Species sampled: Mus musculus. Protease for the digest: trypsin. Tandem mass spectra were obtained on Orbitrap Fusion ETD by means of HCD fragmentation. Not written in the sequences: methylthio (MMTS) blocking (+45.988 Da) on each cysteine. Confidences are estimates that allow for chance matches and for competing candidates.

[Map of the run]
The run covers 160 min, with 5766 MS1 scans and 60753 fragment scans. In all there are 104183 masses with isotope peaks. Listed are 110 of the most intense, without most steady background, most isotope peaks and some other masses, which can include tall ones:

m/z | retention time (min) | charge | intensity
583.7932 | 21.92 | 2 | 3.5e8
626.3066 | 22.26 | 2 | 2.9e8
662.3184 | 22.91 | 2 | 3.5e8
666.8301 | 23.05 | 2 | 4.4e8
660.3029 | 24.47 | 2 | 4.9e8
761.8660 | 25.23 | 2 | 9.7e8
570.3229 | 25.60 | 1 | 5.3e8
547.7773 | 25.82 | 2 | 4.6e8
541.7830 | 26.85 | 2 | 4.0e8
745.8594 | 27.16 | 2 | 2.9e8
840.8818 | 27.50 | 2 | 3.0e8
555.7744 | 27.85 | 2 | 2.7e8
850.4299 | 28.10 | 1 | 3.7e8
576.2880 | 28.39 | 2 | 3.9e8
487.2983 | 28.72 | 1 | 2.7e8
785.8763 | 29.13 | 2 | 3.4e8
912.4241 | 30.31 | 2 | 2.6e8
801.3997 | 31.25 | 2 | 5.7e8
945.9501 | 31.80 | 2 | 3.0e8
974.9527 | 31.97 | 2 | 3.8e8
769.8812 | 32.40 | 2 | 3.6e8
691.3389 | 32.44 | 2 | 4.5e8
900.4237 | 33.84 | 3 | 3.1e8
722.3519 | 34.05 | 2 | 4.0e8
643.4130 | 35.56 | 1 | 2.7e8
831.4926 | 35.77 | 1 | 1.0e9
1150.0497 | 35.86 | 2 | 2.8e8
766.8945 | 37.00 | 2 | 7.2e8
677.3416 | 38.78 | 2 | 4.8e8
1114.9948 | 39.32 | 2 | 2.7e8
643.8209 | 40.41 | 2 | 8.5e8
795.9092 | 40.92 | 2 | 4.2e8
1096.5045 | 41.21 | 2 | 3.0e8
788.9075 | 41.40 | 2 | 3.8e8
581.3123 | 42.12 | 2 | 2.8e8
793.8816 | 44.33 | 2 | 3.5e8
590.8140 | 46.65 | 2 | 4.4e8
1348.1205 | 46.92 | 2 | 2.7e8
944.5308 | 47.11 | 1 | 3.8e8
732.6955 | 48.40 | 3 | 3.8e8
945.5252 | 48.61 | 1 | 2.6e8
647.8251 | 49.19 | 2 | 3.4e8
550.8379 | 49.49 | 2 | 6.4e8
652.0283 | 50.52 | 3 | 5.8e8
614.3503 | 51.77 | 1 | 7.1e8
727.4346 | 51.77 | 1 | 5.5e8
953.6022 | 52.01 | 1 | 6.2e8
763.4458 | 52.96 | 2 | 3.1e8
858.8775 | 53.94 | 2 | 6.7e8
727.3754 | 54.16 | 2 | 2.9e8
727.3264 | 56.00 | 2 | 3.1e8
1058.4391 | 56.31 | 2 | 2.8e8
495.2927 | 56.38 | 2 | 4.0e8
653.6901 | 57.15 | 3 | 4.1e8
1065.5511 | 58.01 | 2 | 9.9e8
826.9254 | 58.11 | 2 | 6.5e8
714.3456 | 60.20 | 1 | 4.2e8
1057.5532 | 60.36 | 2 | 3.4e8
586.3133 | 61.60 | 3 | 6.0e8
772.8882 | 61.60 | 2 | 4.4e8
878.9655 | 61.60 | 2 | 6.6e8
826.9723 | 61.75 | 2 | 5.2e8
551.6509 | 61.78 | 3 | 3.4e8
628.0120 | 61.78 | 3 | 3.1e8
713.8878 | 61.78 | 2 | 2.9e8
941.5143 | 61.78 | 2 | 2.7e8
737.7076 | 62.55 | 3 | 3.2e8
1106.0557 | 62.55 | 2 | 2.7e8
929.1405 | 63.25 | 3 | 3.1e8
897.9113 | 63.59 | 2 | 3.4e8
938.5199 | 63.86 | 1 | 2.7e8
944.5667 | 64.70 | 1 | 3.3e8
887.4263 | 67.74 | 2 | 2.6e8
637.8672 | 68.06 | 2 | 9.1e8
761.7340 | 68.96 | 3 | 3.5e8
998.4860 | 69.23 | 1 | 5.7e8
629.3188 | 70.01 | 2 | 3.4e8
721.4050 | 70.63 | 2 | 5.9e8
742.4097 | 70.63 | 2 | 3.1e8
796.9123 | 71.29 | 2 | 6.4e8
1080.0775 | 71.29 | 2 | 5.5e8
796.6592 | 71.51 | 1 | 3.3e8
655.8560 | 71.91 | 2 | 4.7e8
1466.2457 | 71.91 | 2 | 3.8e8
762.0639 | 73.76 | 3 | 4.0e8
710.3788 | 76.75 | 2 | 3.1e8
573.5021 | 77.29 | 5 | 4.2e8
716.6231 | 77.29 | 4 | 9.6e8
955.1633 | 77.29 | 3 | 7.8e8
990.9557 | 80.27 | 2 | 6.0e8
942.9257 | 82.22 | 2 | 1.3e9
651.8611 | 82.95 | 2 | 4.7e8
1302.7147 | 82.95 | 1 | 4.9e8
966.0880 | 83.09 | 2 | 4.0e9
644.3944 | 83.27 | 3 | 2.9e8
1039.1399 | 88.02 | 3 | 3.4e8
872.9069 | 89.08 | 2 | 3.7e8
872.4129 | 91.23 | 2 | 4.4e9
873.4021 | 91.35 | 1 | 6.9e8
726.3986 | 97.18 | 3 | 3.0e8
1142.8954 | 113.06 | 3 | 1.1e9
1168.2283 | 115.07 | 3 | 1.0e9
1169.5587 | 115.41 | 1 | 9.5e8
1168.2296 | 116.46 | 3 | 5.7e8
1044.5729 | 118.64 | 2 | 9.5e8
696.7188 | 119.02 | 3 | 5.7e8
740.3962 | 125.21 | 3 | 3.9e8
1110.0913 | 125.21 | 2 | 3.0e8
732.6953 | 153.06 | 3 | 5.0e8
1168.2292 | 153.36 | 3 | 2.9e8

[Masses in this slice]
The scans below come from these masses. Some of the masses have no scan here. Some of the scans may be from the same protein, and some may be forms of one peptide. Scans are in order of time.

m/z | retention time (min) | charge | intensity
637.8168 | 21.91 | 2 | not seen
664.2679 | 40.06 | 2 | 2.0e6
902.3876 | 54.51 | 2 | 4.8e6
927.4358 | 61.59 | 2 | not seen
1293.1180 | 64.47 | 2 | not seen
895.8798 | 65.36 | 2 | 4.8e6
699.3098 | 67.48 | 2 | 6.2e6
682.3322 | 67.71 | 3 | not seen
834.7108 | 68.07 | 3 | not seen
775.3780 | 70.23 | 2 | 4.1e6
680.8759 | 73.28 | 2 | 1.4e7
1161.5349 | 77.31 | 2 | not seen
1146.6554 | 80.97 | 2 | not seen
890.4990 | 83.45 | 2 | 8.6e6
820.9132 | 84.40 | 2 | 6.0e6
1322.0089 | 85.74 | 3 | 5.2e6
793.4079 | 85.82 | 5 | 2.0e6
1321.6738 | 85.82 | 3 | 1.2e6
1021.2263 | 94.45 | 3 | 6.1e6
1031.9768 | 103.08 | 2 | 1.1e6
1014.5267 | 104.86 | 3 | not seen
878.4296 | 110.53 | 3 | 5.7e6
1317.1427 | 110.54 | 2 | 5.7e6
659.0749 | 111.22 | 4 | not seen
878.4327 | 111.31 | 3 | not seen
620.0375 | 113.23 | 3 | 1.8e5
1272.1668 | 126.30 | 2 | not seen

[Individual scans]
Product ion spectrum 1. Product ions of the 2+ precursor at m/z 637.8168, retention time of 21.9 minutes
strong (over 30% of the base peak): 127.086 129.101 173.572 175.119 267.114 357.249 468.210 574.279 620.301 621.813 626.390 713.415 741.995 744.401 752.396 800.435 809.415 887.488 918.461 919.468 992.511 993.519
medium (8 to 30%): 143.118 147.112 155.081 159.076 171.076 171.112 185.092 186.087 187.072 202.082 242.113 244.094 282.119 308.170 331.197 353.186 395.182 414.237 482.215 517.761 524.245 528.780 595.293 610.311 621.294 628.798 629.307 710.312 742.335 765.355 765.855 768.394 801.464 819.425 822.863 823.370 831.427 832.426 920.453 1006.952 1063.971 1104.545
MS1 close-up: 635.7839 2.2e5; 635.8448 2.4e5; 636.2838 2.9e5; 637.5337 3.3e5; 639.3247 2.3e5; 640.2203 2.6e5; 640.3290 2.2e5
Fragment ions: 147.112 y1 +K, 357.249 y3 +PI, 626.390 y6 +PAT, 713.415 y7 +S, 800.435 y8 +S, 887.488 y9 +S, 187.072 b2 +GE, 129.101 y1-18, 159.076 a2, 628.798 precursor-18^2, 629.307 precursor-17^2
ID: GESNSSSPATPIK [confident, 99%]
Protein: Golgin subfamily A member 3 (Golga3, P55937)

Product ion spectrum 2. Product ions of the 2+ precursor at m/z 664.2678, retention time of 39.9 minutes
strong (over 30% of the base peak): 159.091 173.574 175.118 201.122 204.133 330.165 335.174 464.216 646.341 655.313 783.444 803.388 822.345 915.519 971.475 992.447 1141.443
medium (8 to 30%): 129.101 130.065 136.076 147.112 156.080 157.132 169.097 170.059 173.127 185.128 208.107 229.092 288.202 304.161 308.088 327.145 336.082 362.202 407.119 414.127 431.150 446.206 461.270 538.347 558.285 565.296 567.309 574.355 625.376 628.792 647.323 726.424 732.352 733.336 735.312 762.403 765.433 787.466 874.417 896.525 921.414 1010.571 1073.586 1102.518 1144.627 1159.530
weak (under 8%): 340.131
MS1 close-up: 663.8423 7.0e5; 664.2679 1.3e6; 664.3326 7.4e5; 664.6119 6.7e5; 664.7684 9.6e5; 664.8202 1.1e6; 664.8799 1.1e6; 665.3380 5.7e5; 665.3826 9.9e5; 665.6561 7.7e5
Fragment ions: 147.112 y1 +K, 735.312 y6, 822.345 y7 +S, 921.414 y8 +V, 992.447 y9 +A, 1141.443 y10 +C, 336.082 b2 +WC, 407.119 b3 +A, 129.101 y1-18, 308.088 a2, 159.091 immonium W
ID: WCAVSNSEEEK [confident, 99%]
Protein: Lactotransferrin (Ltf, P08071)
Likely also present: AIAGTGANVIVTGGK, 2+, precursor 664.88. Ions: 185.128 b2, 204.133 y2, 362.202 y4, 461.270 y5, 574.355 y6, 787.466 y8, 915.519 y10, 1073.586 y12, 1144.627 y13

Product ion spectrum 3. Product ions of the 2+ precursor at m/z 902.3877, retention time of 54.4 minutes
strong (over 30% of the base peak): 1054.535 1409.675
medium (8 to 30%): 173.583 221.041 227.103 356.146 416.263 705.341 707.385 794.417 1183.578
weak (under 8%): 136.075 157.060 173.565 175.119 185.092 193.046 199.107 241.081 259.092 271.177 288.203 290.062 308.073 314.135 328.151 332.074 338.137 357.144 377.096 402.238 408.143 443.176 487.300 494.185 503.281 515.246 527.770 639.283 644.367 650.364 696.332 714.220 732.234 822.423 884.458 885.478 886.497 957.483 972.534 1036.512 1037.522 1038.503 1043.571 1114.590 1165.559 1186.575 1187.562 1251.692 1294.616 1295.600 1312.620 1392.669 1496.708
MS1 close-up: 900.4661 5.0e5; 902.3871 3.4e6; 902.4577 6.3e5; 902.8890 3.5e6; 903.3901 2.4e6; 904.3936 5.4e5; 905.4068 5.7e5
Fragment ions: 175.119 y1 +R, 288.203 y2 +L, 416.263 y4 +GA, 487.300 y5 +A, 650.364 y6 +Y, 707.385 y7 +G, 794.417 y8 +S, 957.483 y9 +Y, 1054.535 y10 +P, 527.770 y10^2, 1183.578 y11 +E, 1312.620 y12 +E, 1409.675 y13 +P, 705.341 y13^2, 1496.708 y14 +S, 221.041 b2 +CA, 308.073 b3 +S, 271.177 y2-17, 1165.559 y11-18, 1294.616 y12-18, 1295.600 y12-17, 696.332 y13-18^2, 290.062 b3-18, 377.096 b4-18, 732.234 b7-18, 193.046 a2, 185.092 int(SP), 199.107 int(PE-28), 227.103 int(PE), 241.081 int(EE-18), 259.092 int(EE), 314.135 int(SPE), 338.137 int(PEE-18), 356.146 int(PEE), 443.176 int(SPEE), 639.283 int(PYSGYA), 136.075 immonium Y
ID: CASSPEEPYSGYAGALR [confident, 99%]
Protein: Lactotransferrin (Ltf, P08071)

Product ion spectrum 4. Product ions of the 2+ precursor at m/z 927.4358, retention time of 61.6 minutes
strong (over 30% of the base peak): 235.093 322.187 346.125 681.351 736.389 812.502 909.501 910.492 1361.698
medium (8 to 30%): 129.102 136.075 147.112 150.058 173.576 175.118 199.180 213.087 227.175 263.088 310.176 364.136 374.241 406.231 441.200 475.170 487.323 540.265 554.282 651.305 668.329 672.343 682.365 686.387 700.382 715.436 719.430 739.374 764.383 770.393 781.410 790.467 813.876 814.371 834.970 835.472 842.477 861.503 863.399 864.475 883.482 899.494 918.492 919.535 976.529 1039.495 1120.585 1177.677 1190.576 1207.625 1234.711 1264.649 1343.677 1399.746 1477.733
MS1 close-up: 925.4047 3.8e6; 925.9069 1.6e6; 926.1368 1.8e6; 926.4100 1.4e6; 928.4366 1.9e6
Fragment ions: 147.112 y1 +K, 406.231 y4 +TSA, 719.430 y7 +SLL, 790.467 y8 +A, 861.503 y9 +A, 976.529 y10 +D, 1120.585 y12 +GS, 1207.625 y13 +S, 1264.649 y14 +G, 1361.698 y15 +P, 681.351 y15^2, 263.088 b2 +CL, 364.136 b3 +T, 129.102 y1-18, 1190.576 y13-17, 1343.677 y15-18, 672.343 y15-18^2, 346.125 b3-18, 475.170 b4-18, 235.093 a2
ID: CLTEPGSGSDAASLLTSAK [confident, 99%]
Protein: Isobutyryl-CoA dehydrogenase, mitochondrial (Acad8, Q9D7B6)

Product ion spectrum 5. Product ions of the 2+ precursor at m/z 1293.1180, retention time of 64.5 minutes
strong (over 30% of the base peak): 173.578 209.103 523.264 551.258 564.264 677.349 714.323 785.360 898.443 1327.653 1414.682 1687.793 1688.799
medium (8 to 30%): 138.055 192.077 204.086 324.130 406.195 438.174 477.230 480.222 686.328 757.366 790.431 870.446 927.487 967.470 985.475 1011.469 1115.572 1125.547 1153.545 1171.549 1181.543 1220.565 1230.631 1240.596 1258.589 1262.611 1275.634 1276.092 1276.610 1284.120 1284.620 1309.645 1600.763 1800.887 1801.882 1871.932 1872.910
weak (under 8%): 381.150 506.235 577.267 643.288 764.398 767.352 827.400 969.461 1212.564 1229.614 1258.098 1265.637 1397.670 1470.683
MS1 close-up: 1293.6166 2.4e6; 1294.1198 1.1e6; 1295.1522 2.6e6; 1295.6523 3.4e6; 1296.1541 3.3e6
Fragment ions: 406.195 y4, 477.230 y5 +A, 564.264 y6 +S, 677.349 y7 +L, 790.431 y8 +L, 927.487 y9 +H, 1115.572 y11 +ST, 1327.653 y13 +PD, 1414.682 y14 +S, 1600.763 y15 +W, 1687.793 y16 +S, 1800.887 y17 +I, 1871.932 y18 +A, 209.103 b2 +AH, 324.130 b3 +D, 381.150 b4 +G, 438.174 b5 +G, 551.258 b6 +I, 714.323 b7 +Y, 785.360 b8 +A, 898.443 b9 +I, 985.475 b10 +S, 1171.549 b11 +W, 1258.589 b12 +S, 1470.683 b14 +PD, 1309.645 y13-18, 1397.670 y14-17, 767.352 b8-18, 967.470 b10-18, 1153.545 b11-18, 523.264 a6, 686.328 a7, 757.366 a8, 870.446 a9, 1284.120 precursor-18^2, 1284.620 precursor-17^2, 1688.799 y16 isotope, 1801.882 y17 isotope
ID: AHDGGIYAISWSPDSTHLLSASGDK [confident, 99%]
Protein: WD repeat-containing protein 1 (Wdr1, O88342)

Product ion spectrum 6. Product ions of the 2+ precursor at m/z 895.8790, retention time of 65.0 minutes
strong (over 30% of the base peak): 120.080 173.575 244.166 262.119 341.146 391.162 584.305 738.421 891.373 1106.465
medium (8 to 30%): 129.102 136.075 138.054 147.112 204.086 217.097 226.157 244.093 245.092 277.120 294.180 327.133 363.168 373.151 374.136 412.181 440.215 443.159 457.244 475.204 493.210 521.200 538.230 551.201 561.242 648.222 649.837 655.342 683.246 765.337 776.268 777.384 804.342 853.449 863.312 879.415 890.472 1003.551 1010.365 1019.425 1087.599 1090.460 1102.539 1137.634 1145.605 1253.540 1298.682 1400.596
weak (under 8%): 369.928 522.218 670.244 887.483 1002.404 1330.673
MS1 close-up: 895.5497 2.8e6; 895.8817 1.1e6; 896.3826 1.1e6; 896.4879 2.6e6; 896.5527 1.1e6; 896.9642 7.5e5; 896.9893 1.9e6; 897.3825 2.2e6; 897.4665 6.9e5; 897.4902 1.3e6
Fragment ions: 147.112 y1 +K, 244.166 y2 +P, 584.305 y6, 655.342 y7 +A, 804.342 y8 +C, 891.373 y9 +S, 1019.425 y10 +Q, 1106.465 y11 +S, 1253.540 y12 +F, 1400.596 y13 +F, 262.119 b2 +FN, 391.162 b3 +E, 538.230 b4 +F, 129.102 y1-18, 226.157 y2-18, 1002.404 y10-17, 245.092 b2-17, 373.151 b3-18, 374.136 b3-17, 521.200 b4-17, 363.168 a3, 244.093 int(NE), 277.120 int(EF), 341.146 int(PGAD), 120.080 immonium F
ID: FNEFFSQSCAPGADPK [confident, 99%]
Protein: Lactotransferrin (Ltf, P08071)

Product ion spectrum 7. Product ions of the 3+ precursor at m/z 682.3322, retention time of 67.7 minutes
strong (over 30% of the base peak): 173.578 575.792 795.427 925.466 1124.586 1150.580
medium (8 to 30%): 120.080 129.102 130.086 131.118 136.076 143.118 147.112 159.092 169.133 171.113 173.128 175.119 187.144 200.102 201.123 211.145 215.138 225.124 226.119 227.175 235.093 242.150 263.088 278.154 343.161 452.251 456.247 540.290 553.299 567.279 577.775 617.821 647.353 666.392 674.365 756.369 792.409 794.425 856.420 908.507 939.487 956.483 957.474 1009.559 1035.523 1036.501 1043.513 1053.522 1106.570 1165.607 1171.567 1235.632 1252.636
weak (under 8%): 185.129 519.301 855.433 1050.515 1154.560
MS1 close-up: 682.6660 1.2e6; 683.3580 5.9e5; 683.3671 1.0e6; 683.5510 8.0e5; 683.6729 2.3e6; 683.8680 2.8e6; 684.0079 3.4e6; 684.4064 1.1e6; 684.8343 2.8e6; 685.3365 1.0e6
Fragment ions: 175.119 y1 +R, 540.290 y4 +HVE, 756.369 y6 +TD, 855.433 y7 +V, 956.483 y8 +T, 1043.513 y9 +S, 1171.567 y10 +Q, 792.409 y14^2, 263.088 b2 +LC, 1154.560 y10-17, 577.775 y10-17^2, 235.093 a2
ID: LCAQLEGLQSTVTDHVER [probable, 90%]
Protein: Enhancer of mRNA-decapping protein 4 (Edc4, Q3UJB9)

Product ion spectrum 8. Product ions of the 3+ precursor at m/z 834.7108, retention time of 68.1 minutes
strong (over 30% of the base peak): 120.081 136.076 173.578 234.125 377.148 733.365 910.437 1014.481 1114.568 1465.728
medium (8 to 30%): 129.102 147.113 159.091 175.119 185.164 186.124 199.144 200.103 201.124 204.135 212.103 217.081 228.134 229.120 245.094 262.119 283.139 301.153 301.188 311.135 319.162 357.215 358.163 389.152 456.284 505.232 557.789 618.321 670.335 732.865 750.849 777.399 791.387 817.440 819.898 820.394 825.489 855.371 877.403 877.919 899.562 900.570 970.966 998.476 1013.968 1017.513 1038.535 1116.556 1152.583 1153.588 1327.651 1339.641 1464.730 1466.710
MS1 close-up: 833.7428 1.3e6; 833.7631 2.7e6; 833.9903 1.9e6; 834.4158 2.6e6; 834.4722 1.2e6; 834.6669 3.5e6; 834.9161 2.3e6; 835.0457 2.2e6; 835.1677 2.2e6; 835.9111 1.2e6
Fragment ions: 175.119 y1 +R, 910.437 y7, 1038.535 y8 +K, 1152.583 y9 +N, 1464.730 y12 +PNT, 732.865 y12^2, 819.898 y14^2 +SS, 877.403 y15^2 +D, 1013.968 y17^2 +SW, 262.119 b2 +NF, 377.148 b3 +D, 618.321 y10-18^2, 245.094 b2-17, 234.125 a2, 389.152 int(SWD), 120.081 immonium F, 136.076 immonium Y, 159.091 immonium W, 733.365 y12^2 isotope, 820.394 y14^2 isotope, 1153.588 y9 isotope, 1465.728 y12 isotope
ID: NFDVSWDSSPNTNKPCLNVYR [confident, 99%]
Protein: Mast cell carboxypeptidase A (Cpa3, P15089)

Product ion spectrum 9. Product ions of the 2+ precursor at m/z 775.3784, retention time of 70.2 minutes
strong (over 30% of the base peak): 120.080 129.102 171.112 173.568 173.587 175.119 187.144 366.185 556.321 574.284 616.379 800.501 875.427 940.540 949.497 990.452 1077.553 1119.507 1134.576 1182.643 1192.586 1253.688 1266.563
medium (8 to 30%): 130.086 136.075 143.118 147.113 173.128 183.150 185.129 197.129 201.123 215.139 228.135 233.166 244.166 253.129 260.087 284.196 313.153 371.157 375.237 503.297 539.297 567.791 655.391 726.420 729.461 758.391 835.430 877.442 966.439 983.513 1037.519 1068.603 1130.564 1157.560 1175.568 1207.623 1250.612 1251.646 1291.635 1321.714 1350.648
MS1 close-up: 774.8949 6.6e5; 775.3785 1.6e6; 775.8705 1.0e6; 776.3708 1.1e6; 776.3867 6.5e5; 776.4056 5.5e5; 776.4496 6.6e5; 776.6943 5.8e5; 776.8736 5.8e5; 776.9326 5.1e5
Fragment ions: 175.119 y1 +R, 556.321 y5, 655.391 y6 +V, 726.420 y7 +A, 875.427 y8 +C, 990.452 y9 +D, 1119.507 y10 +E, 1266.563 y11 +F, 171.112 b2 +AV, 284.196 b3 +I, 539.297 y5-17, 143.118 a2, 120.080 immonium F
ID: AVIFEDCAVPVANR [confident, 99%]
Protein: Isobutyryl-CoA dehydrogenase, mitochondrial (Acad8, Q9D7B6)
Likely also present: GDSVDQCALIQSIR, 2+, precursor 775.87. Ions: 260.087 b3, 375.237 y3, 503.297 y4, 616.379 y5, 729.461 y6, 800.501 y7, 949.497 y8, 1077.553 y9, 1192.586 y10

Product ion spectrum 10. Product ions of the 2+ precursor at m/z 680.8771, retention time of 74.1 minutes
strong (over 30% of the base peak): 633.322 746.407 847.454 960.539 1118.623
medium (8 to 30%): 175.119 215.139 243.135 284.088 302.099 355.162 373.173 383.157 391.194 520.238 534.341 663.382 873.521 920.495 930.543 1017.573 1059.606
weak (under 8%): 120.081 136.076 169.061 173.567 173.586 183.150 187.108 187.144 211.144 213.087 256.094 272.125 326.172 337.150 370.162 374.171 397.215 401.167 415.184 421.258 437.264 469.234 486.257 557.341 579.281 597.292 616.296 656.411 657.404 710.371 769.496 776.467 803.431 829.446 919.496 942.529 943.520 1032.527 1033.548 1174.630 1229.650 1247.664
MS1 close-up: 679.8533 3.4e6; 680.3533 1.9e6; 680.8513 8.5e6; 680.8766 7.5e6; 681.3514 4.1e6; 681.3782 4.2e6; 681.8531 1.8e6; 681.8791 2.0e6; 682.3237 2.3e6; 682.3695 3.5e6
Fragment ions: 175.119 y1 +R, 421.258 y3 +FV, 534.341 y4 +L, 663.382 y5 +E, 776.467 y6 +L, 873.521 y7 +P, 437.264 y7^2, 930.543 y8 +G, 1017.573 y9 +S, 1118.623 y10 +T, 1247.664 y11 +E, 243.135 b2 +IE, 1229.650 y11-18, 326.172 b3-18, 215.139 a2, 120.081 immonium F
ID: IETSGPLELFVR [confident, 99%]
Protein: Odorant-binding protein 1b (Obp1b, A2AEP0)
Likely also present: EGDVLTLLESER, 2+, precursor 680.85. Ions: 302.099 b3, 391.194 y3, 401.167 b4, 520.238 y4, 633.322 y5, 746.407 y6, 847.454 y7, 960.539 y8, 1059.606 y9, 1174.630 y10

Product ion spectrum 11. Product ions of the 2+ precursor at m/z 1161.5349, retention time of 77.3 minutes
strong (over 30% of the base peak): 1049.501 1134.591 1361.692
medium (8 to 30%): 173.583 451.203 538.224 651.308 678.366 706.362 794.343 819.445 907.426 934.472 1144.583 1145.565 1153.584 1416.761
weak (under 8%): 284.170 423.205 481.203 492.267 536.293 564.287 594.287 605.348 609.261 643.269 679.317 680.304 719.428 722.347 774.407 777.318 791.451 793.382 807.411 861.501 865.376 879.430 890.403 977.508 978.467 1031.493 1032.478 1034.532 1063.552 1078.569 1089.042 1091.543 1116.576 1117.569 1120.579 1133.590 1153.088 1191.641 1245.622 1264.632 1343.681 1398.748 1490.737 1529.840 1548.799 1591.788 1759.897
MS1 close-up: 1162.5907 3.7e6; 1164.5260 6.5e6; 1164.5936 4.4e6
Relative to scan 4, the neutral mass is about 468.20 Da heavier. Recurring here: that scan's y7, y9, y12, y14 and y15.
Fragment ions: 719.428 y7, 861.501 y9 +AA, 1063.552 y11 +SD, 1120.579 y12 +G, 1264.632 y14 +GS, 1361.692 y15 +P, 1490.737 y16 +E, 1591.788 y17 +T, 1343.681 y15-18, 451.203 b4-18
ID: FASYCLTEPGSGSDAASLLTSAK [probable, 90%]
Protein: Isobutyryl-CoA dehydrogenase, mitochondrial (Acad8, Q9D7B6)

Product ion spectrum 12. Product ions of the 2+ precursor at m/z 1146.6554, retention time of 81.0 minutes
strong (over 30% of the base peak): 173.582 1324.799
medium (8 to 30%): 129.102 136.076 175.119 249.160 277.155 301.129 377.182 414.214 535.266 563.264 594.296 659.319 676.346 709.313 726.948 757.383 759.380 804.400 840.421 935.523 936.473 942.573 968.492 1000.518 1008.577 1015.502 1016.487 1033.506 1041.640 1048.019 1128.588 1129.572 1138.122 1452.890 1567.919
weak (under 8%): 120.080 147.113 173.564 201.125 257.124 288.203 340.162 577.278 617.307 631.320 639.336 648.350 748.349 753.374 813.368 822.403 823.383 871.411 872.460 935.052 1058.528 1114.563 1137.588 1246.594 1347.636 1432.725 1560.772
Fragment ions: 175.119 y1 +R, 942.573 y8, 1041.640 y9 +V, 1324.799 y12 +PSV, 1452.890 y13 +K, 726.948 y13^2, 1567.919 y14 +D, 935.052 y17^2 +TSL, 1008.577 y18^2 +F, 277.155 b2 +YI, 840.421 b7, 594.296 b5-18, 822.403 b7-18, 249.160 a2, 120.080 immonium F, 136.076 immonium Y
ID: YIFTSLDKPSVVSLQNLIVR [probable, 90%]
Protein: Rho guanine nucleotide exchange factor 2 (Arhgef2, Q60875)

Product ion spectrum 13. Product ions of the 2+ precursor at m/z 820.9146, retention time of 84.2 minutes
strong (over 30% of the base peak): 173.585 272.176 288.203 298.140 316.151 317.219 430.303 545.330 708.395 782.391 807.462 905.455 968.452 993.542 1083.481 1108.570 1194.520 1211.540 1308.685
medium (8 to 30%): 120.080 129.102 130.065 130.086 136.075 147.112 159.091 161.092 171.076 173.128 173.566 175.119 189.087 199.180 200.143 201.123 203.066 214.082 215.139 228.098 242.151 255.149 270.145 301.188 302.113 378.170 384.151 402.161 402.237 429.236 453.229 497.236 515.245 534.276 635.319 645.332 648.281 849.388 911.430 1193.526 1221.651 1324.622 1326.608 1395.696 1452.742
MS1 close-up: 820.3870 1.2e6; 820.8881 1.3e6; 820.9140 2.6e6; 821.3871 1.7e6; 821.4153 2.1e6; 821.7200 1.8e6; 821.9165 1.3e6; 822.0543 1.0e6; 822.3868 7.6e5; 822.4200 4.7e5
Fragment ions: 147.112 y1 +K, 317.219 y3 +GI, 430.303 y4 +L, 545.330 y5 +D, 708.395 y6 +Y, 807.462 y7 +V, 993.542 y8 +W, 1108.570 y9 +D, 1221.651 y10 +L, 1308.685 y11 +S, 1452.742 y13 +GS, 189.087 b2 +TS, 648.281 b7, 1324.622 b12, 129.102 y1-18, 130.086 y1-17, 171.076 b2-18, 228.098 b3-18, 402.161 b5-18, 515.245 b6-18, 161.092 a2, 173.128 int(SL-28), 201.123 int(SL), 302.113 int(DW), 136.075 immonium Y, 159.091 immonium W
ID: TSGSSLDWVYDLGIK [confident, 99%]
Protein: Mast cell carboxypeptidase A (Cpa3, P15089)
Likely also present: DSLLQDGEFTMDLR, 2+, precursor 820.39. Ions: 175.119 y1, 203.066 b2, 288.203 y2, 316.151 b3, 429.236 b4, 635.319 y5, 782.391 y6, 911.430 y7, 968.452 y8, 1083.481 y9, 1211.540 y10

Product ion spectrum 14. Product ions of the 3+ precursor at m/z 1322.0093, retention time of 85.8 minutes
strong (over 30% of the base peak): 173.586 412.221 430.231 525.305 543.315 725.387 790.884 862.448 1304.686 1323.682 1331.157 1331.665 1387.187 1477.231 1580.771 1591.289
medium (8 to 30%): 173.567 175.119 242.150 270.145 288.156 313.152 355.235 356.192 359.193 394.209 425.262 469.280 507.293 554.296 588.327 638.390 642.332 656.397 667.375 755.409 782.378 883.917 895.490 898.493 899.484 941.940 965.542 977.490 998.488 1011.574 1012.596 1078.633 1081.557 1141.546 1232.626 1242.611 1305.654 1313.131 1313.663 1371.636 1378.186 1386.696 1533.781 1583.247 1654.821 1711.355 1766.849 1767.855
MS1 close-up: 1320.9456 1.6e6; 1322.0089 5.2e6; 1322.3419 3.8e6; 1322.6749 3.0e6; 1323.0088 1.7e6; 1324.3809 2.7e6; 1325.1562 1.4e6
Fragment ions: 175.119 y1 +R, 425.262 y3 +LH, 588.327 y4 +Y, 725.387 y5 +H, 862.448 y6 +H, 1580.771 y12, 790.884 y12^2, 1766.849 y14 +GE, 883.917 y14^2, 1331.157 y23^2, 1477.231 y25^2 +YQ[+0.9840], 1533.781 y26^2 +L, 1654.821 y28^2 +QN, 1711.355 y29^2 +L, 288.156 b3 +STV, 359.193 b4 +A, 430.231 b5 +A, 543.315 b6 +L, 656.397 b7 +L, 898.493 b9 +QN, 1011.574 b10 +L, 782.378 y12-17^2, 1386.696 y24-18^2, 1387.187 y24-17^2, 270.145 b3-18, 412.221 b5-18, 525.305 b6-18, 638.390 b7-18, 242.150 int(LQ), 313.152 int(PTGG), 355.235 int(LLQ), 356.192 int(LQN), 469.280 int(LLQN), 554.296 int(PTGGQL), 1331.665 y23^2 isotope, 1767.855 y14 isotope
ID: STVAALLQNLYQ[+0.9840]PTGGQLLLDGEPLTEYDHHYLHR [possible, 45%]; STVAALLQNLYQPTGGQLLLDGEPLTEYDHHYLHR picked at isotope +1 [unlikely, 25%]; STVAALLQNLYQPTGGQ[+0.9840]LLLDGEPLTEYDHHYLHR [unlikely, 10%]
Protein: Antigen peptide transporter 2 (Tap2, P36371), if the peptide is right

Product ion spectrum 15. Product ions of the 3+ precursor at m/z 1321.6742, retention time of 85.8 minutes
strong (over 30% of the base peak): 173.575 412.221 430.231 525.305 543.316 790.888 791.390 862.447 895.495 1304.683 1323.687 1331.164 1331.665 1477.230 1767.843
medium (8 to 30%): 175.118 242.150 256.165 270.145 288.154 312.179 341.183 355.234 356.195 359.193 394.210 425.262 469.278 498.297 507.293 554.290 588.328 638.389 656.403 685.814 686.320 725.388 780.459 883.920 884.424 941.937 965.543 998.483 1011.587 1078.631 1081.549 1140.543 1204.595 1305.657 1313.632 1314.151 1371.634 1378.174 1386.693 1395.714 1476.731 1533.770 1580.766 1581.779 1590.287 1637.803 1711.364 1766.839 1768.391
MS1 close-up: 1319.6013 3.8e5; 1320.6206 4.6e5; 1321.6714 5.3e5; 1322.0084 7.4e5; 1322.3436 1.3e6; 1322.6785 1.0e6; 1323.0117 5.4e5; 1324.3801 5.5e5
Fragment ions: 175.118 y1 +R, 312.179 y2 +H, 425.262 y3 +L, 588.328 y4 +Y, 725.388 y5 +H, 862.447 y6 +H, 1140.543 y8 +YD, 685.814 y10^2 +TE, 1580.766 y12 +PL, 790.888 y12^2, 1766.839 y14 +GE, 883.920 y14^2, 1331.164 y23^2, 1476.731 y25^2 +YQ, 1590.287 y27^2 +NL, 288.154 b3 +STV, 359.193 b4 +A, 430.231 b5 +A, 543.316 b6 +L, 656.403 b7 +L, 1011.587 b10 +QNL, 1581.779 y27-17^2, 270.145 b3-18, 341.183 b4-18, 412.221 b5-18, 525.305 b6-18, 638.389 b7-18, 242.150 int(LQ), 256.165 int(AAL), 355.234 int(LLQ), 356.195 int(LQN), 469.278 int(LLQN), 686.320 y10^2 isotope, 791.390 y12^2 isotope, 884.424 y14^2 isotope, 1331.665 y23^2 isotope, 1767.843 y14 isotope
ID: STVAALLQNLYQPTGGQLLLDGEPLTEYDHHYLHR [confident, 99%]
Protein: Antigen peptide transporter 2 (Tap2, P36371)

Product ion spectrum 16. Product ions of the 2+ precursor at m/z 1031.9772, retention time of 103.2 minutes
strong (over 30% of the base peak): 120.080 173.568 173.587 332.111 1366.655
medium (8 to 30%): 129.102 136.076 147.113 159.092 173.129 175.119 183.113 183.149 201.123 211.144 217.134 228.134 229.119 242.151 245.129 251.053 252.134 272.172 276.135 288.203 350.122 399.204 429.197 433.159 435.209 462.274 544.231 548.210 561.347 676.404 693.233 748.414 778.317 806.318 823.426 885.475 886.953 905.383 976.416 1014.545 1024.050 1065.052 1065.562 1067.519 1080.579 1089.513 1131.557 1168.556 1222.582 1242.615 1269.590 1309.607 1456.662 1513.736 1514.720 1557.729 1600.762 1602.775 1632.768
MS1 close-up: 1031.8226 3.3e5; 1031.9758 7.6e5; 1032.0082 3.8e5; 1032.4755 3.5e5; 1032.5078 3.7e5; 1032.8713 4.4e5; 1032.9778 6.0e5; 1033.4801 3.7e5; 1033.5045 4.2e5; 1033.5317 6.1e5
Fragment ions: 147.113 y1 +K, 462.274 y4 +AIM, 561.347 y5 +V, 823.426 y7 +CI, 1067.519 y9 +ED, 1168.556 y10 +T, 1269.590 y11 +T, 1366.655 y12 +P, 1513.736 y13 +F, 1600.762 y14 +S, 201.123 b2 +VT, 350.122 b3 +C, 129.102 y1-18, 183.113 b2-18, 332.111 b3-18, 173.129 a2, 429.197 int(PTTE), 544.231 int(PTTED), 120.080 immonium F
ID: VTCISFPTTEDCIVAIMK [confident, 99%]
Protein: Lactotransferrin (Ltf, P08071)

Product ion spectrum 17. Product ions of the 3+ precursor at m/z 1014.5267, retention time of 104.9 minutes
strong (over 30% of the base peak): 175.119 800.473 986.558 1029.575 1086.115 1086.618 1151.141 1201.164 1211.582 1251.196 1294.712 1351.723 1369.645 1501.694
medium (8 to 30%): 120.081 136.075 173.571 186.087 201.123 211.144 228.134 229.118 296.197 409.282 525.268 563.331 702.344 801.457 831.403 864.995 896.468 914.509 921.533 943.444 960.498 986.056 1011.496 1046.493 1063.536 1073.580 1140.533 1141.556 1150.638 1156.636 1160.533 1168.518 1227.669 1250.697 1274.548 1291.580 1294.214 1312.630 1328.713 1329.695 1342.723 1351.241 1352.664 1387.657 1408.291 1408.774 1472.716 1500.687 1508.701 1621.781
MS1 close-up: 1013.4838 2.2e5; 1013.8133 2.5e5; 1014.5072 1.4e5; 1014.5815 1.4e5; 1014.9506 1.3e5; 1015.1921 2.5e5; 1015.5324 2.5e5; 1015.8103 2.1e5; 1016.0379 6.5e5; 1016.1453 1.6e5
Fragment ions: no ion series assigned
ID: unidentified

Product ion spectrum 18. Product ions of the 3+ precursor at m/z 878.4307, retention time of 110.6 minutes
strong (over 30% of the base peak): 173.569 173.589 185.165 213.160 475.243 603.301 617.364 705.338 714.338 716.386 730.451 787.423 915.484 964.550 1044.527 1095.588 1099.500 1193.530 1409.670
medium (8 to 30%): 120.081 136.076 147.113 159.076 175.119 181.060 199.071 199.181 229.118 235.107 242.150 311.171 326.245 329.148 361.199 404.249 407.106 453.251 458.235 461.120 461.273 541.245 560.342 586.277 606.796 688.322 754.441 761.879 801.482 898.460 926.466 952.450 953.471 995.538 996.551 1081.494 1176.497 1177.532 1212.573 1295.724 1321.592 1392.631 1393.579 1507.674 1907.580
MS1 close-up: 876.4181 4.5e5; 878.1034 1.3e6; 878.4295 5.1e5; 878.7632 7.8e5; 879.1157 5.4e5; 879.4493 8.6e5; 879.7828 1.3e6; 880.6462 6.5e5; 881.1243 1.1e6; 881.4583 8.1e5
Fragment ions: 175.119 y1 +R, 361.199 y2 +W, 475.243 y3 +N, 603.301 y4 +Q, 716.386 y5 +L, 787.423 y6 +A, 915.484 y7 +Q, 1044.527 y8 +E, 1193.530 y9 +C, 1321.592 y10 +Q, 1392.631 y11 +A, 213.160 b2 +VL, 326.245 b3 +I, 754.441 b7, 586.277 y4-17, 898.460 y7-17, 1176.497 y9-17, 995.538 b10-18, 185.165 a2, 329.148 int(EQA), 407.106 int(QCE)
ID: VLILDEATSALDAQCEQALQNWR [confident, 99%]
Protein: Antigen peptide transporter 2 (Tap2, P36371)
Likely also present: LPSFSSSYTELQSIMYALGVGASVK, 3+, precursor 879.12. Ions: 147.113 y1, 404.249 y4, 461.273 y5, 560.342 y6, 617.364 y7, 730.451 y8, 801.482 y9, 964.550 y10, 1095.588 y11, 1099.500 b10

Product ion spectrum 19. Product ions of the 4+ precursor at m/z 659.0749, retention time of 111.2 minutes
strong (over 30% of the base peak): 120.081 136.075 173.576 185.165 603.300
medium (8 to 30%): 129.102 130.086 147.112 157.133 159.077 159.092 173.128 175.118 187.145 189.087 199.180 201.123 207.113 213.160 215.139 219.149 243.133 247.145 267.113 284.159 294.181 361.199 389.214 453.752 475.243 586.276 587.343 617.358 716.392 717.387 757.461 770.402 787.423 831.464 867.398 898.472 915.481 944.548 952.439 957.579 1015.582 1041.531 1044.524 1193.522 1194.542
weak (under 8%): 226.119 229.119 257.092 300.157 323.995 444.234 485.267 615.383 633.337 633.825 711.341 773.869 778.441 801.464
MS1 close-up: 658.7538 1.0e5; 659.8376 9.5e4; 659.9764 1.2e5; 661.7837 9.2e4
Same neutral mass as scan 18, in a different charge state. Shared peaks include scan 18's y2, y3, y4, y5, y6, y7, y8 and y9.
Fragment ions: 175.118 y1 +R, 361.199 y2 +W, 475.243 y3 +N, 603.300 y4 +Q, 716.392 y5 +L, 787.423 y6 +A, 915.481 y7 +Q, 1044.524 y8 +E, 1193.522 y9 +C, 213.160 b2 +VL, 586.276 y4-17, 770.402 y6-17, 185.165 a2, 300.157 int(ALD), 159.092 immonium W
ID: VLILDEATSALDAQCEQALQNWR [probable, 90%]
Protein: Antigen peptide transporter 2 (Tap2, P36371)

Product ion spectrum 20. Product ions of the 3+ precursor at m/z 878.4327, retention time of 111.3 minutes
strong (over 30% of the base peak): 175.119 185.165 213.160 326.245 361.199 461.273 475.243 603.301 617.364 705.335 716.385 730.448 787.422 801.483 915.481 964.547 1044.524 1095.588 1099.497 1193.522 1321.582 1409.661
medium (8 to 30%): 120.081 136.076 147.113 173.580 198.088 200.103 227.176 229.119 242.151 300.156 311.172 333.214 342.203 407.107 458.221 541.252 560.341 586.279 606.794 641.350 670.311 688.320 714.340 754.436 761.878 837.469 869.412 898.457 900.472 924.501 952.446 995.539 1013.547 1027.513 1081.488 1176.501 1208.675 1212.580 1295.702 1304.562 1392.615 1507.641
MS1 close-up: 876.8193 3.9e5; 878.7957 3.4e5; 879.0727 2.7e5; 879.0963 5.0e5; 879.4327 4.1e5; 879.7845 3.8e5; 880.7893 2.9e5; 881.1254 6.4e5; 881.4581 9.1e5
Same neutral mass as scan 19, in a different charge state and at about the same time. Shared peaks include that scan's y2, y3, y4, y5, y6, y7, y8 and y9.
Fragment ions: 175.119 y1 +R, 361.199 y2 +W, 475.243 y3 +N, 603.301 y4 +Q, 716.385 y5 +L, 787.422 y6 +A, 915.481 y7 +Q, 1044.524 y8 +E, 1193.522 y9 +C, 1321.582 y10 +Q, 1392.615 y11 +A, 1507.641 y12 +D, 213.160 b2 +VL, 326.245 b3 +I, 754.436 b7, 1013.547 b10 +TSA, 586.279 y4-17, 898.457 y7-17, 1176.501 y9-17, 1304.562 y10-17, 837.469 b8-18, 924.501 b9-18, 995.539 b10-18, 185.165 a2, 200.103 int(AQ), 227.176 int(LI), 229.119 int(LD), 242.151 int(LQ), 300.156 int(ALD), 342.203 int(ILD), 407.107 int(QCE)
ID: VLILDEATSALDAQCEQALQNWR [confident, 99%]
Protein: Antigen peptide transporter 2 (Tap2, P36371)
Likely also present: LPSFSSSYTELQSIMYALGVGASVK, 3+, precursor 879.12. Ions: 147.113 y1, 333.214 y3, 461.273 y5, 560.341 y6, 617.364 y7, 730.448 y8, 801.483 y9, 964.547 y10, 1095.588 y11, 1099.497 b10, 1208.675 y12, 1212.580 b11, 1295.702 y13

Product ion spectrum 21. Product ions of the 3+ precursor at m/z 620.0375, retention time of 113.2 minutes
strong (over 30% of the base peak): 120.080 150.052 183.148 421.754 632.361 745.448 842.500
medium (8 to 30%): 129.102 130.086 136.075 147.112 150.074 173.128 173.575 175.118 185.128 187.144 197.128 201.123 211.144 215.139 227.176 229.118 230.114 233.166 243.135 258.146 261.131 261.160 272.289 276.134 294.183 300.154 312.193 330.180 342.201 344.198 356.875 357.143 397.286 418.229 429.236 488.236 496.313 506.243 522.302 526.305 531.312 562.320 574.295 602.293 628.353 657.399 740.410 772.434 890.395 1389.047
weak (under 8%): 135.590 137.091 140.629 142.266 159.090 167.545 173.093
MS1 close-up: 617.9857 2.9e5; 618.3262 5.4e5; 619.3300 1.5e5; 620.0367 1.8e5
Fragment ions: 147.112 y1 +K, 418.229 y4 +AAE, 531.312 y5 +I, 632.361 y6 +T, 745.448 y7 +L, 842.500 y8 +P, 421.754 y8^2, 215.139 b2 +LT, 562.320 b5 +FLS, 129.102 y1-18, 130.086 y1-17, 258.146 y2-18, 197.128 b2-18, 344.198 b3-18, 657.399 b6-18, 187.144 a2, 173.128 int(LS-28), 183.148 int(LP-28), 185.128 int(IA), 201.123 int(LS), 211.144 int(LP), 227.176 int(LL), 229.118 int(LD), 233.166 int(FL-28), 261.160 int(FL), 294.183 int(PLT-18), 312.193 int(PLT), 342.201 int(LLD), 429.236 int(SLLD), 496.313 int(PLTIA), 120.080 immonium F
ID: LTFLSLLDLPLTIAAEK [confident, 99%]
Protein: Antigen peptide transporter 2 (Tap2, P36371)

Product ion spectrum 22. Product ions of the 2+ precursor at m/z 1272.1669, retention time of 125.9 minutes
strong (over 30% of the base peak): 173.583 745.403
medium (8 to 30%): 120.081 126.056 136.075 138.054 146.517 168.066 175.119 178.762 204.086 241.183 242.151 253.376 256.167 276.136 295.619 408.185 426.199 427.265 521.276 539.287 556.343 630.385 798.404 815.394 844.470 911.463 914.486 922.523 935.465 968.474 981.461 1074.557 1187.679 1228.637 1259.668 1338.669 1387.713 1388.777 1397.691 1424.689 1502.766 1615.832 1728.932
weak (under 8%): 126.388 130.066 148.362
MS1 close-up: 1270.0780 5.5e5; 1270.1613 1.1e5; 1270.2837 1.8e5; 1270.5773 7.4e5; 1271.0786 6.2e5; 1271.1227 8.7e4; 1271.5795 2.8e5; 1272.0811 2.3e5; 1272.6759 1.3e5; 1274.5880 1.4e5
Fragment ions: 630.385 y5, 745.403 y6 +D, 844.470 y7 +V, 1074.557 y9 +TE, 1387.713 y12 +EAL, 1502.766 y13 +D, 1615.832 y14 +L, 1728.932 y15 +L, 815.394 b7, 426.199 b4-17, 539.287 b5-17, 911.463 b8-17, 1338.669 b12-18
ID: QVNTLMQLLDEALTEVDQIELK [probable, 90%]
Protein: Exocyst complex component 1 (Exoc1, Q8R3S6)

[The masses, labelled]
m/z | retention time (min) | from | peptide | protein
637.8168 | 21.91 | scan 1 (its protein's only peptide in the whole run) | GESNSSSPATPIK | Golga3 (rests on one peptide)
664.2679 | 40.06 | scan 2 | WCAVSNSEEEK | Ltf
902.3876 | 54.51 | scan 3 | CASSPEEPYSGYAGALR | Ltf
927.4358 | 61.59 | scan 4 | CLTEPGSGSDAASLLTSAK | Acad8
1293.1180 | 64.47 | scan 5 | AHDGGIYAISWSPDSTHLLSASGDK | Wdr1
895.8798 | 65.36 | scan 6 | FNEFFSQSCAPGADPK | Ltf
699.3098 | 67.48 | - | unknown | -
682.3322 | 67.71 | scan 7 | LCAQLEGLQSTVTDHVER | Edc4
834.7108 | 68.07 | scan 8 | NFDVSWDSSPNTNKPCLNVYR | Cpa3
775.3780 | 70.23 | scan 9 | AVIFEDCAVPVANR | Acad8
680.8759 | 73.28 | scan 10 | IETSGPLELFVR | Obp1b
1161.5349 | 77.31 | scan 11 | FASYCLTEPGSGSDAASLLTSAK | Acad8
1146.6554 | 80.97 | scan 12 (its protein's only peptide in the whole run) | YIFTSLDKPSVVSLQNLIVR | Arhgef2 (rests on one peptide)
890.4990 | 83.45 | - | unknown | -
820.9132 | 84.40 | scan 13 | TSGSSLDWVYDLGIK | Cpa3
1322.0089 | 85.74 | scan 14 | STVAALLQNLYQ[+0.9840]PTGGQLLLDGEPLTEYDHHYLHR (only a guess) | Tap2, if the peptide is right
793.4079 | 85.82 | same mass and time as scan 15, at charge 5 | STVAALLQNLYQPTGGQLLLDGEPLTEYDHHYLHR | Tap2
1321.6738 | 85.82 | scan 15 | STVAALLQNLYQPTGGQLLLDGEPLTEYDHHYLHR | Tap2
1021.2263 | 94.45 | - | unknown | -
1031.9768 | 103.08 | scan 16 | VTCISFPTTEDCIVAIMK | Ltf
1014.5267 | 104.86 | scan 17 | unknown | -
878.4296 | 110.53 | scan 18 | VLILDEATSALDAQCEQALQNWR | Tap2
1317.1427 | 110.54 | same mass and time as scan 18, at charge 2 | VLILDEATSALDAQCEQALQNWR | Tap2
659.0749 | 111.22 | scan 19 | VLILDEATSALDAQCEQALQNWR | Tap2
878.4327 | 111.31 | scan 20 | VLILDEATSALDAQCEQALQNWR | Tap2
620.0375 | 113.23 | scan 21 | LTFLSLLDLPLTIAAEK | Tap2
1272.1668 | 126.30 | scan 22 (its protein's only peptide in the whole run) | QVNTLMQLLDEALTEVDQIELK | Exoc1 (rests on one peptide)

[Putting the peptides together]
- Scans 2, 3, 6 and 16: 4 peptides of Lactotransferrin (Ltf, P08071). These scans cover residues 26-36, 199-215, 387-404 and 501-516 of its 707 residues.
- Scans 4, 9 and 11: 3 peptides of Isobutyryl-CoA dehydrogenase, mitochondrial (Acad8, Q9D7B6). These scans cover residues 153-175 and 243-256 of its 413 residues.
- Scans 8 and 13: 2 peptides of Mast cell carboxypeptidase A (Cpa3, P15089). These scans cover residues 253-273 and 358-372 of its 417 residues.
- Scans 15, 18, 19, 20 and 21: 3 peptides of Antigen peptide transporter 2 (Tap2, P36371). These scans cover residues 291-307, 509-543 and 626-648 of its 702 residues. Scan 14 may belong here too.